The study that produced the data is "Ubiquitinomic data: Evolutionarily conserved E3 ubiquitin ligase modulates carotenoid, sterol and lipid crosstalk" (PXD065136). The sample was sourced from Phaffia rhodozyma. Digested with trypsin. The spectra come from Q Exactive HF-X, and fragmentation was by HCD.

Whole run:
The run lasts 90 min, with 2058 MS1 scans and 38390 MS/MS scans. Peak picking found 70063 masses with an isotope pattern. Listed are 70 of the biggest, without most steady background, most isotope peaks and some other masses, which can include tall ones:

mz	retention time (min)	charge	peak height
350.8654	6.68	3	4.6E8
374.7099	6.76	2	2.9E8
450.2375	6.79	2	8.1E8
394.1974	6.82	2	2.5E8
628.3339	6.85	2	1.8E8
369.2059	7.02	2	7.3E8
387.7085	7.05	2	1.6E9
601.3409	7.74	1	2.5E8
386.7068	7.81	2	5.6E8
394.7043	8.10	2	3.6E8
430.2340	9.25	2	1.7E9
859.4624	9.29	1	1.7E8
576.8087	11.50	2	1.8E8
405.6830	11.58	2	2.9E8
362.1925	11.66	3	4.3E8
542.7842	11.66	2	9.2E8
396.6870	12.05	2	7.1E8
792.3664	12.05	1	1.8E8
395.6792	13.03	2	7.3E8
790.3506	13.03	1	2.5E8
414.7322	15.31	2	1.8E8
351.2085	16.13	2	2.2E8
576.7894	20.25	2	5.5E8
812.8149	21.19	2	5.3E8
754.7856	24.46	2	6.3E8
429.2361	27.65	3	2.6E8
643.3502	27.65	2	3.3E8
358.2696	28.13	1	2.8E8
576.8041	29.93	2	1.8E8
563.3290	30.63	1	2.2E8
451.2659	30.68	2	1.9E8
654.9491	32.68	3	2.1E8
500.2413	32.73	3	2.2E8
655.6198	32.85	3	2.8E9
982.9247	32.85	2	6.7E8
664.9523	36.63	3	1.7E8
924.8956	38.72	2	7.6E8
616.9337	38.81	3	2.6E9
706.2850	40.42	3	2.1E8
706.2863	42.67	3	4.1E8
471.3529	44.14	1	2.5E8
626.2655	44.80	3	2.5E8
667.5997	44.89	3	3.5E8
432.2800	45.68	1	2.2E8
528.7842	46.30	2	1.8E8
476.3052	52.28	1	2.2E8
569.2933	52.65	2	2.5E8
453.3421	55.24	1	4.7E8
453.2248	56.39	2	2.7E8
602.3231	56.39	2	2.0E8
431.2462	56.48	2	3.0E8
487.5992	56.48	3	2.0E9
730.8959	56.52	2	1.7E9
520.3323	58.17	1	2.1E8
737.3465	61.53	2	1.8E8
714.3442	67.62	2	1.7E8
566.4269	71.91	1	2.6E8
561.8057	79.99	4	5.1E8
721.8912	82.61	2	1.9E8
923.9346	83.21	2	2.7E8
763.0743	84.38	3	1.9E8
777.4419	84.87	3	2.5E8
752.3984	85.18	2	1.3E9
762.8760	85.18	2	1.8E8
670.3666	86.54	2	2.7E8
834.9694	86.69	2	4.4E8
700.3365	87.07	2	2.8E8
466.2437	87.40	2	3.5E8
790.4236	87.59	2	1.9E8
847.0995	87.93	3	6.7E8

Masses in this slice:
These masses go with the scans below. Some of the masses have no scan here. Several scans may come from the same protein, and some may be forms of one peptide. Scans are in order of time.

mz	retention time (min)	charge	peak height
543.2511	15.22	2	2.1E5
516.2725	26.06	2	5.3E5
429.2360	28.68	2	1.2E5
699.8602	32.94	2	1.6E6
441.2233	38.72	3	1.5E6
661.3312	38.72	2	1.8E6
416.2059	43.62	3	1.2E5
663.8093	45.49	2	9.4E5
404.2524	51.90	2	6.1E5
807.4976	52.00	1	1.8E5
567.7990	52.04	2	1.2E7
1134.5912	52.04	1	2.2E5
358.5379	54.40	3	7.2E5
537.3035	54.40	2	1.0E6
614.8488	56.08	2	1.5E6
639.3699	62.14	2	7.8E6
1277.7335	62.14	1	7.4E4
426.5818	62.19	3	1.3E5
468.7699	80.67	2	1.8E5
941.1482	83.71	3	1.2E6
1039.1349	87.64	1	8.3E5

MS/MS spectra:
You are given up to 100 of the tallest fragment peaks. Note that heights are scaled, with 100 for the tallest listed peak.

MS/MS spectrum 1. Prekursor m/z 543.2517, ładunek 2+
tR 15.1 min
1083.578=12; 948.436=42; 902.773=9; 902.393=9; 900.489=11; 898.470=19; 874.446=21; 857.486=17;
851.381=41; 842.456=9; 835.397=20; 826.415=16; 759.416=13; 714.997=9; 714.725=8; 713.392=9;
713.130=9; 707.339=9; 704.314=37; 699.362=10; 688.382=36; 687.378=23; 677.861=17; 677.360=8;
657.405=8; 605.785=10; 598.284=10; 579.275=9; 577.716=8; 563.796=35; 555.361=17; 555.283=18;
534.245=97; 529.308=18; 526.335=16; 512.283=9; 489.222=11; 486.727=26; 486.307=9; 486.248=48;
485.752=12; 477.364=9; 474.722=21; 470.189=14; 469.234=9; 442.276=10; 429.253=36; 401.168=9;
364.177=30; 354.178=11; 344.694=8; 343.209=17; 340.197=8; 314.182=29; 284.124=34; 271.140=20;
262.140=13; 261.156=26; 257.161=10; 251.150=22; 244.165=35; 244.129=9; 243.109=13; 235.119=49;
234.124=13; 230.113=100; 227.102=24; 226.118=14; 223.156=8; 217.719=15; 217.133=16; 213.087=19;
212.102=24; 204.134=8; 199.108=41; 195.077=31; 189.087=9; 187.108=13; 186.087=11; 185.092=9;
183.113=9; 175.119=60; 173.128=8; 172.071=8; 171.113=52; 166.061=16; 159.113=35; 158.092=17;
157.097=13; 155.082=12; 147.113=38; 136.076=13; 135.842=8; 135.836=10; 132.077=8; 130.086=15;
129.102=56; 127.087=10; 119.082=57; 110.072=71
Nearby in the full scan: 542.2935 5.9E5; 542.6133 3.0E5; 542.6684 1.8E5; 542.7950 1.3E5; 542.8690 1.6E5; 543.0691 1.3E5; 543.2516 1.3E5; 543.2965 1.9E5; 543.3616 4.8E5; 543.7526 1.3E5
Interpreted peaks: 110.07 [H immonium], 158.09 [y1-NH3], 175.12 [y1], 235.12 [b2], 364.18 [b3-H2O], 474.72 [y8++], 489.22 [y4], 534.25 [p-H2O++], 704.31 [y6], 851.38 [y7], 948.44 [y8]
Candidate peptides:
* HPFSQGPC(cam)R, secure
From: Protein with predicted involvement in meiosis (GSG1) (A0A0F7SQN2, Phaffia rhodozyma)

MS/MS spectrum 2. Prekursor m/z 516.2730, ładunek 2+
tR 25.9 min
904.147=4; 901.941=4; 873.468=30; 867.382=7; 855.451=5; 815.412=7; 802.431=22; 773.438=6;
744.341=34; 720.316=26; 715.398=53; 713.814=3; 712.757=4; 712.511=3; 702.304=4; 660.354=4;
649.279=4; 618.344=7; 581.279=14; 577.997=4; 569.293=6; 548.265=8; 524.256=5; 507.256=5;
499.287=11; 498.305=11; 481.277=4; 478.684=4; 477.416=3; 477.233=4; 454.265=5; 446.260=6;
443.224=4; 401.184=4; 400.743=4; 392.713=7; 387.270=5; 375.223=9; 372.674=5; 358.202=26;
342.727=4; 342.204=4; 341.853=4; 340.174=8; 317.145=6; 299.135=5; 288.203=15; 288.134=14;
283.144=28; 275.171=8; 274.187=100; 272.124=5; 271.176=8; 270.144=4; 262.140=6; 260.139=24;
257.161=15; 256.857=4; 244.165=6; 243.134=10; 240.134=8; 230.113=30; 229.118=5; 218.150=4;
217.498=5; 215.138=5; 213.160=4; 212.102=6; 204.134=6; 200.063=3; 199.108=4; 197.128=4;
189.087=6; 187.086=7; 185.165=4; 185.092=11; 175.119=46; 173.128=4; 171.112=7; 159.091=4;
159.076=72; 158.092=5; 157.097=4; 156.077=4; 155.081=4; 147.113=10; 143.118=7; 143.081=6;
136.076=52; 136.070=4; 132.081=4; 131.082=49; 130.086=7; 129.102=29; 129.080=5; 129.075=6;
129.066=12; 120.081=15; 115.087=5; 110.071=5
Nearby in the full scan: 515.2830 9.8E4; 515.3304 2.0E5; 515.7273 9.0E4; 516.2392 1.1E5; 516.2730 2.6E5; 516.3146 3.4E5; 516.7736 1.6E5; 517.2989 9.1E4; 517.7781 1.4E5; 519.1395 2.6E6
Interpreted peaks: 129.10 [y1-H2O], 130.09 [y1-NH3], 131.08 [a2], 147.11 [y1], 159.08 [b2], 212.10 [b3-H2O], 230.11 [b3], 262.14 [y2], 270.14 [PTA internal], 299.14 [b4-H2O], 317.15 [b4], 358.20 [y7++], 375.22 [y3], 392.71 [y8-H2O++], 446.26 [y4], 454.27 [PTAAL internal], 499.29 [y5-H2O], 569.29 [PTAALD internal], 618.34 [y6], 715.40 [y7], 802.43 [y8], 855.45 [y9-H2O], 873.47 [y9]
Candidate peptides:
* SAASPTAALDK, secure
From: Arginine biosynthesis bifunctional protein ArgJ, mitochondrial (A0A0F7SVU0, Phaffia rhodozyma)

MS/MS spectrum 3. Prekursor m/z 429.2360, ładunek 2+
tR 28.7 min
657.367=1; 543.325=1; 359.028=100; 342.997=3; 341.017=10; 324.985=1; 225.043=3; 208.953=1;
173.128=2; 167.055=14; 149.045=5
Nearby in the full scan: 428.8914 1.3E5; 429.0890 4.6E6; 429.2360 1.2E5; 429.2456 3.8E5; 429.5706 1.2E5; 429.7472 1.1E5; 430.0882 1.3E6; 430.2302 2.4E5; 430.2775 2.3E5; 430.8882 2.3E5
Interpreted peaks: no assignments
Candidate peptides: no reliable match

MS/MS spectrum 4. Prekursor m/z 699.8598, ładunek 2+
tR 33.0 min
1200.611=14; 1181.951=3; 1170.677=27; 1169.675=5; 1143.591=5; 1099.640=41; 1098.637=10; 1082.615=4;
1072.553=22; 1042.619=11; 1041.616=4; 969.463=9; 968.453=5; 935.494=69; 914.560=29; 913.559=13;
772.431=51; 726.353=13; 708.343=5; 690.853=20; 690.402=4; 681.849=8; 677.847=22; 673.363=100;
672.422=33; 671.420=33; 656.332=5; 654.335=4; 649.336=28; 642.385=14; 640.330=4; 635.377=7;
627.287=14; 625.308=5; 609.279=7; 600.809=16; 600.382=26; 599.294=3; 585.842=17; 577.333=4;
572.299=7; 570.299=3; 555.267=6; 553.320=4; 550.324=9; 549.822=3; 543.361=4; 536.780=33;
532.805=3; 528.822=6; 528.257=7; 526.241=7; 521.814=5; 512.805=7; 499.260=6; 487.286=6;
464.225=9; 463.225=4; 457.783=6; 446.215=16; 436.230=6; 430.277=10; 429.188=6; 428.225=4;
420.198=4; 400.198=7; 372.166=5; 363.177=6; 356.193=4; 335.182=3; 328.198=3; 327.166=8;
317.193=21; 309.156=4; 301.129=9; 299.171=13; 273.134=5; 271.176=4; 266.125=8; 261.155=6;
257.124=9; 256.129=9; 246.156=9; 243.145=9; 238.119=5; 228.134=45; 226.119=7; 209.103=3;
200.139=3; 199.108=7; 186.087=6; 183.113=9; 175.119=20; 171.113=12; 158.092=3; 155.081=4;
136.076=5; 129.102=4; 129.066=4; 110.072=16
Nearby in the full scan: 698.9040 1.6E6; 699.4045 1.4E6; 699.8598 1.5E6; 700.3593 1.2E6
Interpreted peaks: 110.07 [H immonium], 129.07 [GA internal], 136.08 [Y immonium], 155.08 [PG internal], 158.09 [y1-NH3], 171.11 [a2], 175.12 [y1], 199.11 [b2], 209.10 [AH internal], 226.12 [PGA internal], 228.13 [a3], 238.12 [b3-H2O], 256.13 [b3], 266.13 [GAH internal], 273.13 [HY-CO internal], 299.17 [a4], 301.13 [HY internal], 309.16 [b4-H2O], 327.17 [b4], 363.18 [PGAH internal], 372.17 [AHY internal], 400.20 [HYV internal], 429.19 [GAHY internal], 436.23 [a5], 446.22 [b5-H2O], 463.23 [y4], 464.23 [b5], 526.24 [PGAHY internal], 536.78 [y9++], 572.30 [y10++], 599.29 [a6], 600.81 [y11++], 609.28 [b6-H2O], 625.31 [PGAHYV internal], 627.29 [b6], 640.33 [y12-H2O++], 649.34 [y12++], 656.33 [y6-NH3], 673.36 [y6], 690.85 [p-H2O++], 708.34 [b7-H2O], 726.35 [b7], 772.43 [y7], 935.49 [y8], 1072.55 [y9], 1143.59 [y10], 1200.61 [y11]
Candidate peptides:
* TPGAHYVPLSNSR, secure
From: DNA replication licensing factor MCM4 (A0A0F7SNT7, Phaffia rhodozyma)

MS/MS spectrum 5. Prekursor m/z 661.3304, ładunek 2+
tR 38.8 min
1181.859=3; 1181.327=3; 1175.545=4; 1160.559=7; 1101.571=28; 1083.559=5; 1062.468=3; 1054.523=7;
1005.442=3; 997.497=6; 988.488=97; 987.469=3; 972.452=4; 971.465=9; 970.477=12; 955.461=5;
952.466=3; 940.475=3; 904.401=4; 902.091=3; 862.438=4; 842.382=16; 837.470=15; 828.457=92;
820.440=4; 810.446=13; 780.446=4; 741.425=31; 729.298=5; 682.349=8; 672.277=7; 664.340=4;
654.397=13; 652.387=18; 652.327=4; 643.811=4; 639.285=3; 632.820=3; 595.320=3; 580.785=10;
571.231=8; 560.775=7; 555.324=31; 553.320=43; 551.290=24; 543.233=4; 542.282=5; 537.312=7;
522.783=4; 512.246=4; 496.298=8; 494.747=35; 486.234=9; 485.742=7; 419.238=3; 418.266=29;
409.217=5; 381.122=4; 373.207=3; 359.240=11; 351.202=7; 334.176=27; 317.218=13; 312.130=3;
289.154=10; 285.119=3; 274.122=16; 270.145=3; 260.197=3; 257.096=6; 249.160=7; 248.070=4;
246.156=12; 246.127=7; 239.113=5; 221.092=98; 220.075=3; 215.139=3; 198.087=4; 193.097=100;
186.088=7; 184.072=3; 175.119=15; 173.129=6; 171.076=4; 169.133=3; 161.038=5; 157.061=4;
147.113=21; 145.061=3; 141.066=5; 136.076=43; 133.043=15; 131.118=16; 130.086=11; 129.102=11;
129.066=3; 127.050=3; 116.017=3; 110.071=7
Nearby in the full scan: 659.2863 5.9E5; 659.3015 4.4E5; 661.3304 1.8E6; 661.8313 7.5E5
Interpreted peaks: 110.07 [H immonium], 129.10 [y1-H2O], 130.09 [y1-NH3], 133.04 [C(cam) immonium], 136.08 [Y immonium], 147.11 [y1], 193.10 [a2], 220.08 [C(cam)S-CO internal], 221.09 [b2], 239.11 [HT internal], 246.13 [LC(cam)-CO internal], 248.07 [C(cam)S internal], 260.20 [y2], 274.12 [LC(cam) internal], 317.22 [y3], 334.18 [b3], 409.22 [HTGI internal], 418.27 [y4], 485.74 [y9-H2O++], 486.23 [y9-NH3++], 494.75 [y9++], 537.31 [y5-H2O], 542.28 [y10-H2O++], 551.29 [y10++], 555.32 [y5], 632.82 [y11++], 652.33 [p-H2O++], 654.40 [y6], 741.43 [y7], 810.45 [y8-H2O], 828.46 [y8], 904.40 [b8], 970.48 [y9-H2O], 971.47 [y9-NH3], 988.49 [y9], 1005.44 [b9], 1062.47 [b10], 1083.56 [y10-H2O], 1101.57 [y10], 1175.55 [b11]
Candidate peptides:
* GYLC(cam)SSVHTGIK, secure
From: Arginine biosynthesis bifunctional protein ArgJ, mitochondrial (A0A0F7SVU0, Phaffia rhodozyma)

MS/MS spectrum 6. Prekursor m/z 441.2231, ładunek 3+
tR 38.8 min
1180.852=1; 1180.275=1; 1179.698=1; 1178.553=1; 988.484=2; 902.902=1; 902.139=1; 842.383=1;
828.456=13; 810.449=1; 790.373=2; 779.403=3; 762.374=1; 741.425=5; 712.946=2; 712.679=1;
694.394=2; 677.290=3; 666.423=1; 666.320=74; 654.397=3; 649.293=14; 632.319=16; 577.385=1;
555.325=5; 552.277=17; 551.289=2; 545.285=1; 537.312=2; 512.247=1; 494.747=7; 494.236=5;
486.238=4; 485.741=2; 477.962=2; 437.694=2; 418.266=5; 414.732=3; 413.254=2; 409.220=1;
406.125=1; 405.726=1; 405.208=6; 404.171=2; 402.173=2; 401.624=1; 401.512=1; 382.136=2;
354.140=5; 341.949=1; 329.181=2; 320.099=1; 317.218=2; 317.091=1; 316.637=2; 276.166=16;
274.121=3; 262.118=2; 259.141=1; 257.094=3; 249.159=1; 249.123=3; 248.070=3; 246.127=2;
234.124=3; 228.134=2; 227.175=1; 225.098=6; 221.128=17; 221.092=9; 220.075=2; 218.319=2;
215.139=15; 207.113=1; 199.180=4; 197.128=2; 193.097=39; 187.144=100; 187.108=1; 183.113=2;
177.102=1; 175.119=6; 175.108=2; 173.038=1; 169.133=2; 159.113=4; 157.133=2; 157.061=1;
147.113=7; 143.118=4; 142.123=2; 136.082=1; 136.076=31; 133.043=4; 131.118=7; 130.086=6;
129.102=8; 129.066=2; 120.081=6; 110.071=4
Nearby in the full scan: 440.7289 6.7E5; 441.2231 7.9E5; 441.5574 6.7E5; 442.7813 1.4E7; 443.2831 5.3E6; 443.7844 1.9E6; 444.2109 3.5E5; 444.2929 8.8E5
Same neutral mass as scan 5, at another charge and at about the same time. The peaks in common include that scan's y4, y5, y6, y7, y8, y9, y9++ and y10++.
Interpreted peaks: 110.07 [H immonium], 129.10 [y1-H2O], 130.09 [y1-NH3], 133.04 [C(cam) immonium], 136.08 [Y immonium], 147.11 [y1], 159.11 [y3++], 193.10 [a2], 221.09 [b2], 317.22 [y3], 405.73 [y8-H2O++], 409.22 [HTGI internal], 414.73 [y8++], 418.27 [y4], 485.74 [y9-H2O++], 486.24 [y9-NH3++], 494.75 [y9++], 537.31 [y5-H2O], 551.29 [y10++], 555.33 [y5], 654.40 [y6], 741.43 [y7], 810.45 [y8-H2O], 828.46 [y8], 988.48 [y9]
Candidate peptides:
* GYLC(cam)SSVHTGIK, secure
From: Arginine biosynthesis bifunctional protein ArgJ, mitochondrial (A0A0F7SVU0, Phaffia rhodozyma)
Likely co-fragmented peptide: TLNFETR [z=2] - 175.12 [y1], 215.14 [b2], 276.17 [y2], 329.18 [b3], 405.21 [y3], 552.28 [y4], 666.32 [y5], 779.40 [y6]

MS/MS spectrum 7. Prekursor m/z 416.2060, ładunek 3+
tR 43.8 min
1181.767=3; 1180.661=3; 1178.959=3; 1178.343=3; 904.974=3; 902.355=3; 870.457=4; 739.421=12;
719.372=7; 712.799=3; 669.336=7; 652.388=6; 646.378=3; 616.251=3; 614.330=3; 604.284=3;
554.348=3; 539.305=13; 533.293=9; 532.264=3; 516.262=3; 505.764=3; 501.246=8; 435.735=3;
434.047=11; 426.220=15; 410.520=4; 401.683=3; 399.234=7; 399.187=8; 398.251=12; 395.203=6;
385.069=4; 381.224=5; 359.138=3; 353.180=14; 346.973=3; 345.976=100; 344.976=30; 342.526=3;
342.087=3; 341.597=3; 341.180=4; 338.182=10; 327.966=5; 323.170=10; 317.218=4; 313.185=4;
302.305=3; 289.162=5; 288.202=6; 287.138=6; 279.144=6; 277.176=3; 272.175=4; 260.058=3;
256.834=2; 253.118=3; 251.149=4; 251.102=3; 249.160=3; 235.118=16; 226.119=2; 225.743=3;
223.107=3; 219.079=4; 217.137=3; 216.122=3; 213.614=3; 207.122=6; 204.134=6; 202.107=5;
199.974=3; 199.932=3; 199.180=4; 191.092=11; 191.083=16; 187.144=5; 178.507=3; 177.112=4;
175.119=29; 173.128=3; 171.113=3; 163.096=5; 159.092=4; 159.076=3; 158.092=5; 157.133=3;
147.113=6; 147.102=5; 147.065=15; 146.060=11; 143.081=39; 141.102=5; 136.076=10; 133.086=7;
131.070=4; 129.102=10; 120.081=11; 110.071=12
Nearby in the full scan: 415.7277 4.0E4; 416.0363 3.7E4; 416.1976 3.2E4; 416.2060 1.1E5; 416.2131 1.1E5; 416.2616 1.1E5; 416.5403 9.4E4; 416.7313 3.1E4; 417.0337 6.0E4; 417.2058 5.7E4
Interpreted peaks: 110.07 [H immonium], 158.09 [y1-NH3], 175.12 [y1], 191.08 [a2], 213.61 [y3++], 219.08 [b2], 289.16 [y2], 359.14 [b4-H2O], 426.22 [y3], 435.74 [y7++], 505.76 [y9-H2O++], 539.31 [y4], 652.39 [y5], 739.42 [y6], 870.46 [y7]
Candidate peptides:
* SMGTMSLIHNR, secure
From: DNA replication licensing factor MCM4 (A0A0F7SNT7, Phaffia rhodozyma)

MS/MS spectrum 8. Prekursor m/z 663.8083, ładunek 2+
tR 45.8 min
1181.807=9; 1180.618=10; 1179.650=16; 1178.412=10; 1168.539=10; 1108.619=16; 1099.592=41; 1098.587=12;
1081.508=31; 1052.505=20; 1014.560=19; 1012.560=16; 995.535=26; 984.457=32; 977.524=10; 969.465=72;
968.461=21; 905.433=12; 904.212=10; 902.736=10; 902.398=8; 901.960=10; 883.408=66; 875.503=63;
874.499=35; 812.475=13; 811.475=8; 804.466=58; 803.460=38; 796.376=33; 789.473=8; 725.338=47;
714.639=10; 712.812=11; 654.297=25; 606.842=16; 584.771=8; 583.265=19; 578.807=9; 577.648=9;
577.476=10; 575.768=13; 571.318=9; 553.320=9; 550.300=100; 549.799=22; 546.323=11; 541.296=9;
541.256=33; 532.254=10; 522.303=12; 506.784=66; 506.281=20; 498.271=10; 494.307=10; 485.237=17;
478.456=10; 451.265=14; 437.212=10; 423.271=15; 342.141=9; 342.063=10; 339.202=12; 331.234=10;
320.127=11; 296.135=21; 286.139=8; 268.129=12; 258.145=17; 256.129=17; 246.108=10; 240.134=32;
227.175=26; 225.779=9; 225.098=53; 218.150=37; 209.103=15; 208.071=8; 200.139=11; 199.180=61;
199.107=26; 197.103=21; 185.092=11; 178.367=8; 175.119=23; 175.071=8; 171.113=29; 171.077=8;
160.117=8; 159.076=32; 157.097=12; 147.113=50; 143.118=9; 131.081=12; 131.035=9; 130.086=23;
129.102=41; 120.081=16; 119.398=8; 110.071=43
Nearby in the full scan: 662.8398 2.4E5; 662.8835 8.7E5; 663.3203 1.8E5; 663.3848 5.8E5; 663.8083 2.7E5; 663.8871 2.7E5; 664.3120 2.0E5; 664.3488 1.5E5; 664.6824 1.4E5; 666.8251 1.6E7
Interpreted peaks: 120.08 [F immonium], 131.08 [a2], 159.08 [b2], 175.12 [y1], 246.11 [b3], 256.13 [ASP internal], 268.13 [SPT-H2O internal], 286.14 [SPT internal], 532.25 [y10-H2O++], 541.26 [y10++], 575.77 [y11-H2O++], 583.27 [y4], 584.77 [y11++], 654.30 [y5], 725.34 [y6], 796.38 [y7], 883.41 [y8], 984.46 [y9], 1081.51 [y10], 1168.54 [y11]
Candidate peptides:
* SASPTSAAAC(cam)FTR, secure
From: Arginine biosynthesis bifunctional protein ArgJ, mitochondrial (A0A0F7SVU0, Phaffia rhodozyma)

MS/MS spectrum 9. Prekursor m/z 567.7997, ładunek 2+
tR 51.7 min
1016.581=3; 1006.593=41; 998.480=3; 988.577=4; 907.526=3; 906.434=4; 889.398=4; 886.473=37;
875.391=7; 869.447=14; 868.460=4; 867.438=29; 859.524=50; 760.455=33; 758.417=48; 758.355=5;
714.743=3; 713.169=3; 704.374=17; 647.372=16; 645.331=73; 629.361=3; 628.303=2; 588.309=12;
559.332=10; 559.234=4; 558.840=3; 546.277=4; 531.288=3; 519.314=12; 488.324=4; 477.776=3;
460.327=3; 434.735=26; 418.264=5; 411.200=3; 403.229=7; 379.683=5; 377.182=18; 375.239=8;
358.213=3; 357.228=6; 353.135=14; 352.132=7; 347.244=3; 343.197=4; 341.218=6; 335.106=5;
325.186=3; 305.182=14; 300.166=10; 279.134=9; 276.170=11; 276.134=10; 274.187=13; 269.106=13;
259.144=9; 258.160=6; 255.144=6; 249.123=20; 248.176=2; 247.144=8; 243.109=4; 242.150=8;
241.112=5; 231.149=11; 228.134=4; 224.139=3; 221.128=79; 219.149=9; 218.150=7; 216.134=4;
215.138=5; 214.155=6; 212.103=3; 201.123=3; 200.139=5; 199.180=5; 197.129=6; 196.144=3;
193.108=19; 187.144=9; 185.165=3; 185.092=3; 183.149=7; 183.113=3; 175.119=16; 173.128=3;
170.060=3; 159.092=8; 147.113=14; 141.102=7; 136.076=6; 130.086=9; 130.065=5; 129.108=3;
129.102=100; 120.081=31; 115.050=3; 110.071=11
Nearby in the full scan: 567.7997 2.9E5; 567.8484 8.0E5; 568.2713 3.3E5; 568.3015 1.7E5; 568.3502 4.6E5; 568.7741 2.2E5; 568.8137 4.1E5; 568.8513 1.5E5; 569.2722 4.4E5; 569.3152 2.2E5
Interpreted peaks: 120.08 [F immonium], 175.12 [y1], 221.13 [a2], 228.13 [LGG internal], 243.11 [GGQ internal], 249.12 [b2], 274.19 [y2], 377.18 [b3], 403.23 [y3], 434.74 [y8-H2O++], 531.29 [y4], 588.31 [y5], 628.30 [y6-NH3], 645.33 [y6], 758.42 [y7], 868.46 [y8-H2O], 869.45 [y8-NH3], 886.47 [y8]
Candidate peptides:
* TFQLGGQEVR, secure
From: Arginine biosynthesis bifunctional protein ArgJ, mitochondrial (A0A0F7SVU0, Phaffia rhodozyma)
Likely co-fragmented peptide: KFVIQTLSAK [z=2] - 147.11 [y1], 218.15 [y2], 276.17 [b2], 305.18 [y3], 375.24 [b3], 418.26 [y4], 488.32 [b4], 519.31 [y5], 647.37 [y6], 760.46 [y7], 859.52 [y8], 988.58 [b9], 1006.59 [y9]

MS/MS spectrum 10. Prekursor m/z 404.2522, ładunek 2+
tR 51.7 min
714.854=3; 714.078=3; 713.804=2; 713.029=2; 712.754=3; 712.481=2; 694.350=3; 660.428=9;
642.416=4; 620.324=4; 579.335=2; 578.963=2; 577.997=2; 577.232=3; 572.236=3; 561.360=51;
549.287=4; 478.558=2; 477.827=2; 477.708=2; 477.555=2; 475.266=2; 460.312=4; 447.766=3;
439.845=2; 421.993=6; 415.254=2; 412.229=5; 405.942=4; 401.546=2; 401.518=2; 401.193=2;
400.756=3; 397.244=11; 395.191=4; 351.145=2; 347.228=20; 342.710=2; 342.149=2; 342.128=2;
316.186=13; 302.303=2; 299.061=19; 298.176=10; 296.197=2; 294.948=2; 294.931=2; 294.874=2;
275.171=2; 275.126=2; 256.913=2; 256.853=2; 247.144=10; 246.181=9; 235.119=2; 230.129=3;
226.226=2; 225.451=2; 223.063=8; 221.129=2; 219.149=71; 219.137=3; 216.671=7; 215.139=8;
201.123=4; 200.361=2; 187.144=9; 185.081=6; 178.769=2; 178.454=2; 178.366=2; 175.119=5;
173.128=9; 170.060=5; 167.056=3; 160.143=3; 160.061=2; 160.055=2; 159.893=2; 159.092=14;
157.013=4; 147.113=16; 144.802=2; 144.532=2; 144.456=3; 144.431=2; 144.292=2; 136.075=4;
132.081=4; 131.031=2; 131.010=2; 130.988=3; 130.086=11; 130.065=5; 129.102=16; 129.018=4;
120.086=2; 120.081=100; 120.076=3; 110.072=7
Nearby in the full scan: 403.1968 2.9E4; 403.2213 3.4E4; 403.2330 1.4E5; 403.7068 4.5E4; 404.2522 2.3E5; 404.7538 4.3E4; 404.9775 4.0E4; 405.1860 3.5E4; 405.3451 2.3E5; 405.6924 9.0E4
Interpreted peaks: 120.08 [F immonium], 129.10 [y1-H2O], 130.09 [y1-NH3], 147.11 [y1], 173.13 [VT-CO internal], 187.14 [TI-CO internal], 201.12 [VT internal], 215.14 [TI internal], 219.15 [a2], 246.18 [y2], 247.14 [b2], 298.18 [TIT-H2O internal], 316.19 [TIT internal], 347.23 [y3], 415.25 [VTIT internal], 460.31 [y4], 561.36 [y5], 642.42 [y6-H2O], 660.43 [y6]
Candidate peptides:
* FVTITVK, secure
From: Arginine biosynthesis bifunctional protein ArgJ, mitochondrial (A0A0F7SVU0, Phaffia rhodozyma)

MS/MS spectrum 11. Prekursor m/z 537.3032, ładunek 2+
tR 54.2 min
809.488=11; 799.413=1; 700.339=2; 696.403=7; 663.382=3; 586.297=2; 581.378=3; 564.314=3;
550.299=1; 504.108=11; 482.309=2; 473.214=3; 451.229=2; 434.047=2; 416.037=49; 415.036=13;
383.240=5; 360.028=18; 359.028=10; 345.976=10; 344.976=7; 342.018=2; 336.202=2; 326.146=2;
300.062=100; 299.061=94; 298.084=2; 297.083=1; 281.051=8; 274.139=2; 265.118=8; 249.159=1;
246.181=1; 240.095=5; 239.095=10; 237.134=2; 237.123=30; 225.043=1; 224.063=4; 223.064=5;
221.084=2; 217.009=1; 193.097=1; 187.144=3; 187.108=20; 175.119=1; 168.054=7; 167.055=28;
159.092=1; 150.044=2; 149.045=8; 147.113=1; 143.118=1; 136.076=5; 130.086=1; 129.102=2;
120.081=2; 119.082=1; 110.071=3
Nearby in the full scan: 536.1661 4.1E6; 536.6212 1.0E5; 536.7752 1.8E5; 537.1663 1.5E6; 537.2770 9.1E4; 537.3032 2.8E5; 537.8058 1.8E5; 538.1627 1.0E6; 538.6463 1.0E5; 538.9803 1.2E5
Interpreted peaks: 110.07 [H immonium], 129.10 [y1-H2O], 130.09 [y1-NH3], 136.08 [Y immonium], 147.11 [y1], 237.12 [a2], 246.18 [y2], 265.12 [b2], 383.24 [y3], 482.31 [y4], 581.38 [y5], 696.40 [y6], 809.49 [y7]
Candidate peptides:
* TYLDVVHVK, probable
From: DNA replication licensing factor MCM4 (A0A0F7SNT7, Phaffia rhodozyma)

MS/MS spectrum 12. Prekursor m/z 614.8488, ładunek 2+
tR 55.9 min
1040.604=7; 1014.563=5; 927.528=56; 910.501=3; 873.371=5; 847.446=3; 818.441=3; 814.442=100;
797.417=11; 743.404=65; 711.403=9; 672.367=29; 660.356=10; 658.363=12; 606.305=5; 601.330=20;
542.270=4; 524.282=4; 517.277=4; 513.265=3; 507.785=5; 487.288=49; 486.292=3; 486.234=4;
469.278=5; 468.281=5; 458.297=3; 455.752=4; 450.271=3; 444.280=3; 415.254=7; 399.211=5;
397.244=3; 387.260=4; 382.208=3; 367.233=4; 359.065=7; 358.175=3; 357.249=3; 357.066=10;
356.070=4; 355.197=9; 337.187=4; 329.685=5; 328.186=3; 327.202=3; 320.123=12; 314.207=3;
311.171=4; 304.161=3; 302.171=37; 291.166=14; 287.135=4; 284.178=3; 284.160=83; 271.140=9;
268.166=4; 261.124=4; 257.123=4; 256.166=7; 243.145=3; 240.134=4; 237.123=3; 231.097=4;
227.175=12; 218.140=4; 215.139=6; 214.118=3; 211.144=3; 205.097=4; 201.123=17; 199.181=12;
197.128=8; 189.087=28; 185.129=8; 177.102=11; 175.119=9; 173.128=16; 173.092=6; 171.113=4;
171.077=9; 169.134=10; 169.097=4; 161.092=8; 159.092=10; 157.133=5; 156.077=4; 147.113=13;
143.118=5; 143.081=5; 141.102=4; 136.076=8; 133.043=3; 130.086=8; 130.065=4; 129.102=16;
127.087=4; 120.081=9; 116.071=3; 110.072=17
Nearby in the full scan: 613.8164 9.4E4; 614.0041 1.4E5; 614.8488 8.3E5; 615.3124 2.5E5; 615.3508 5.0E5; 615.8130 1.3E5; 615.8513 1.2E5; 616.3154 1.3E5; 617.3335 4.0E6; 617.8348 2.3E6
Interpreted peaks: 129.10 [y1-H2O], 130.09 [y1-NH3], 143.08 [AA internal], 147.11 [y1], 157.13 [LA-CO internal], 161.09 [a2], 169.13 [PV-CO internal], 171.08 [b2-H2O], 173.13 [SI-CO internal], 185.13 [LA internal], 189.09 [b2], 197.13 [PV internal], 199.18 [IL-CO internal], 201.12 [SI internal], 214.12 [AAA internal], 227.18 [IL internal], 256.17 [LAA internal], 257.12 [AAN internal], 284.16 [b3-H2O], 291.17 [y3], 302.17 [b3], 311.17 [NPV internal], 314.21 [SIL internal], 327.20 [LAAA internal], 382.21 [ANPV internal], 387.26 [a4], 397.24 [b4-H2O], 399.21 [y9-NH3++], 415.25 [b4], 455.75 [y10-NH3++], 458.30 [a5], 468.28 [b5-H2O], 469.28 [y5-H2O], 486.29 [b5], 487.29 [y5], 601.33 [y6], 672.37 [y7], 743.40 [y8], 797.42 [y9-NH3], 814.44 [y9], 910.50 [y10-NH3], 927.53 [y10], 1040.60 [y11]
Candidate peptides:
* TSILAAANPVGSK, secure
From: DNA replication licensing factor MCM4 (A0A0F7SNT7, Phaffia rhodozyma)
Likely co-fragmented peptide: GFDLHSESPLK [z=2] - 205.10 [b2], 320.12 [b3], 357.25 [y3], 444.28 [y4], 660.36 [y6], 873.37 [b8]

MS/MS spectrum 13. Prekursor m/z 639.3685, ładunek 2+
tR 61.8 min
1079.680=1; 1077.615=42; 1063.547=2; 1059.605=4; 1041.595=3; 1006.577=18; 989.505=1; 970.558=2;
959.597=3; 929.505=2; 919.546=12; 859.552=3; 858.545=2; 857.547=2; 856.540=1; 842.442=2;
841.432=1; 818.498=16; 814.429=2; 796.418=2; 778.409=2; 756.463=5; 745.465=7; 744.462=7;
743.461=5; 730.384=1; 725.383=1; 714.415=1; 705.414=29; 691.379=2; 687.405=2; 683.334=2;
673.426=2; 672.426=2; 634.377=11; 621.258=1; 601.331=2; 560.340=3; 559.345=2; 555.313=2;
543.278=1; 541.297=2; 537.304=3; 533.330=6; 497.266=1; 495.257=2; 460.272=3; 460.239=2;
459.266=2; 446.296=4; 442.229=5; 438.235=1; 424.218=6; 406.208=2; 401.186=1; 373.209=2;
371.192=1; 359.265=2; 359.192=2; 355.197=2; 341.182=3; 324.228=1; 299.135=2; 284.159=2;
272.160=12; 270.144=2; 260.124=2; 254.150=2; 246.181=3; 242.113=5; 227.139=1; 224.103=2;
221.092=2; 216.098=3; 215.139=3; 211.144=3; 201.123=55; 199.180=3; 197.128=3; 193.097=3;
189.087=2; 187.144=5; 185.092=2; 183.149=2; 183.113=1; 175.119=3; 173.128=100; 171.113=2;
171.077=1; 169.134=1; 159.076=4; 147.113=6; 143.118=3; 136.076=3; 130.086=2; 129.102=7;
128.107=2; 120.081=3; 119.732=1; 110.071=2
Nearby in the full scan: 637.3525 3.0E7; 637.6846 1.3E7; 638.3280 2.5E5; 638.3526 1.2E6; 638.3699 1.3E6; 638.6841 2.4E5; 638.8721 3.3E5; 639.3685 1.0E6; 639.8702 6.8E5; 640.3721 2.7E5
Interpreted peaks: 129.10 [y1-H2O], 130.09 [y1-NH3], 143.12 [VA-CO internal], 147.11 [y1], 159.08 [AS internal], 171.08 [ST-H2O internal], 171.11 [VA internal], 173.13 [a2], 183.11 [b2-H2O], 187.14 [TI-CO internal], 189.09 [ST internal], 197.13 [TI-H2O internal], 201.12 [b2], 215.14 [TI internal], 242.11 [AST-H2O internal], 246.18 [y2], 254.15 [b3-H2O], 260.12 [AST internal], 272.16 [b3], 341.18 [b4-H2O], 359.19 [b4], 359.27 [y3], 373.21 [ASTI internal], 442.23 [b5-H2O], 446.30 [y4], 460.24 [b5], 460.27 [y9++], 533.33 [y5], 555.31 [b6-H2O], 634.38 [y6], 687.41 [y7-H2O], 705.41 [y7], 814.43 [b9-H2O], 818.50 [y8], 919.55 [y9], 1006.58 [y10], 1059.61 [y11-H2O], 1077.62 [y11]
Candidate peptides:
* TVASTIATSSLVK, secure
From: Arginine biosynthesis bifunctional protein ArgJ, mitochondrial (A0A0F7SVU0, Phaffia rhodozyma)

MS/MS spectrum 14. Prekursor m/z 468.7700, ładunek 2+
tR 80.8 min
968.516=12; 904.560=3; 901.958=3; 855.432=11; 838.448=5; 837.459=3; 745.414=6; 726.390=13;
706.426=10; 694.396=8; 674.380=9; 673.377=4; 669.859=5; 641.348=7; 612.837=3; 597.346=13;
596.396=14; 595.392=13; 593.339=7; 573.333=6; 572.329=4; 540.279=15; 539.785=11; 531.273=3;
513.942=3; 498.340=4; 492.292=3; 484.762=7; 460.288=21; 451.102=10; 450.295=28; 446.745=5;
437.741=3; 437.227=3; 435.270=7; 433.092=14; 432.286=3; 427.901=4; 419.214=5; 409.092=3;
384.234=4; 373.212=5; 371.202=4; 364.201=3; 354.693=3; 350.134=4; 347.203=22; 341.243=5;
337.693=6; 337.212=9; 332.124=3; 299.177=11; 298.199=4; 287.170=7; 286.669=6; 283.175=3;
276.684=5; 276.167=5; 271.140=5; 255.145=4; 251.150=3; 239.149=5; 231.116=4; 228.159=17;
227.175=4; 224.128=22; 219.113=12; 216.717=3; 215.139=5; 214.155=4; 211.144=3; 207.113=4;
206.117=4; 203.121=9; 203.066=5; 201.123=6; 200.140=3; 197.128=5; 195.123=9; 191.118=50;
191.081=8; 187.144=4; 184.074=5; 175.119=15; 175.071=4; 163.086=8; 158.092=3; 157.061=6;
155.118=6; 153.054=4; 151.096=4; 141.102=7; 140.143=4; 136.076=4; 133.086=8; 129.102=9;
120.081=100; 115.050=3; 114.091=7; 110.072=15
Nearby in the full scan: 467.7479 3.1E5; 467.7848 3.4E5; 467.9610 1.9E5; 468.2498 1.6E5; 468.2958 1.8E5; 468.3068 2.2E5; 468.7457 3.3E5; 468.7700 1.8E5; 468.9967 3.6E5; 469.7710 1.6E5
Interpreted peaks: 120.08 [F immonium], 158.09 [y1-NH3], 175.12 [y1], 203.12 [a2], 231.12 [b2], 435.27 [y3], 492.29 [y4], 593.34 [y5], 597.35 [b6-H2O], 706.43 [y6], 837.46 [y7]
Candidate peptides:
* VMITGIFR, secure
From: DNA replication licensing factor MCM4 (A0A0F7SNT7, Phaffia rhodozyma)
Likely co-fragmented peptide: IRNPVNLPLLPR [z=3] - 384.23 [b3], 498.34 [y4], 595.39 [y5], 694.40 [b6]

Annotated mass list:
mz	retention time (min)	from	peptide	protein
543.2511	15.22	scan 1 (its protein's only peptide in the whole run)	HPFSQGPC(cam)R	Protein with predicted involvement in meiosis (GSG1) (A0A0F7SQN2) (rests on one peptide)
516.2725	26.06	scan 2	SAASPTAALDK	Arginine biosynthesis bifunctional protein ArgJ, mitochondrial (A0A0F7SVU0)
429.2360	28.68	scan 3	unassigned	-
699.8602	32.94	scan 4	TPGAHYVPLSNSR	DNA replication licensing factor MCM4 (A0A0F7SNT7)
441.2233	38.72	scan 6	GYLC(cam)SSVHTGIK	Arginine biosynthesis bifunctional protein ArgJ, mitochondrial (A0A0F7SVU0)
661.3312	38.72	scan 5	GYLC(cam)SSVHTGIK	Arginine biosynthesis bifunctional protein ArgJ, mitochondrial (A0A0F7SVU0)
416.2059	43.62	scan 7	SMGTMSLIHNR	DNA replication licensing factor MCM4 (A0A0F7SNT7)
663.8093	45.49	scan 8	SASPTSAAAC(cam)FTR	Arginine biosynthesis bifunctional protein ArgJ, mitochondrial (A0A0F7SVU0)
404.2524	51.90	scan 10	FVTITVK	Arginine biosynthesis bifunctional protein ArgJ, mitochondrial (A0A0F7SVU0)
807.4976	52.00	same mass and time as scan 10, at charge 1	FVTITVK	Arginine biosynthesis bifunctional protein ArgJ, mitochondrial (A0A0F7SVU0)
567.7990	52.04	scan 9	TFQLGGQEVR	Arginine biosynthesis bifunctional protein ArgJ, mitochondrial (A0A0F7SVU0)
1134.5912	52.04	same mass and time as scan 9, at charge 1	TFQLGGQEVR	Arginine biosynthesis bifunctional protein ArgJ, mitochondrial (A0A0F7SVU0)
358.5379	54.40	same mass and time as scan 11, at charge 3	TYLDVVHVK	DNA replication licensing factor MCM4 (A0A0F7SNT7)
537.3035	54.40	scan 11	TYLDVVHVK	DNA replication licensing factor MCM4 (A0A0F7SNT7)
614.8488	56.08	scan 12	TSILAAANPVGSK	DNA replication licensing factor MCM4 (A0A0F7SNT7)
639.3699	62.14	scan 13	TVASTIATSSLVK	Arginine biosynthesis bifunctional protein ArgJ, mitochondrial (A0A0F7SVU0)
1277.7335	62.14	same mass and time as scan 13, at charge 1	TVASTIATSSLVK	Arginine biosynthesis bifunctional protein ArgJ, mitochondrial (A0A0F7SVU0)
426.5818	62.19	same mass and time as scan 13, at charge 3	TVASTIATSSLVK	Arginine biosynthesis bifunctional protein ArgJ, mitochondrial (A0A0F7SVU0)
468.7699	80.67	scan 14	VMITGIFR	DNA replication licensing factor MCM4 (A0A0F7SNT7)
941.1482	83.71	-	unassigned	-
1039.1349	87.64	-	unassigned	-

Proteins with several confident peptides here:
- Scans 2, 5, 6, 8, 9, 10 and 13: 6 peptides of Arginine biosynthesis bifunctional protein ArgJ, mitochondrial (A0A0F7SVU0, Phaffia rhodozyma). These scans cover residues 22-32, 47-58, 73-85, 206-215, 334-340 and 350-362 of its 468 residues.
- Scans 4, 7, 11, 12 and 14: 5 peptides of DNA replication licensing factor MCM4 (A0A0F7SNT7, Phaffia rhodozyma). These scans cover residues 187-199, 369-379, 424-431, 450-458 and 682-694 of its 945 residues.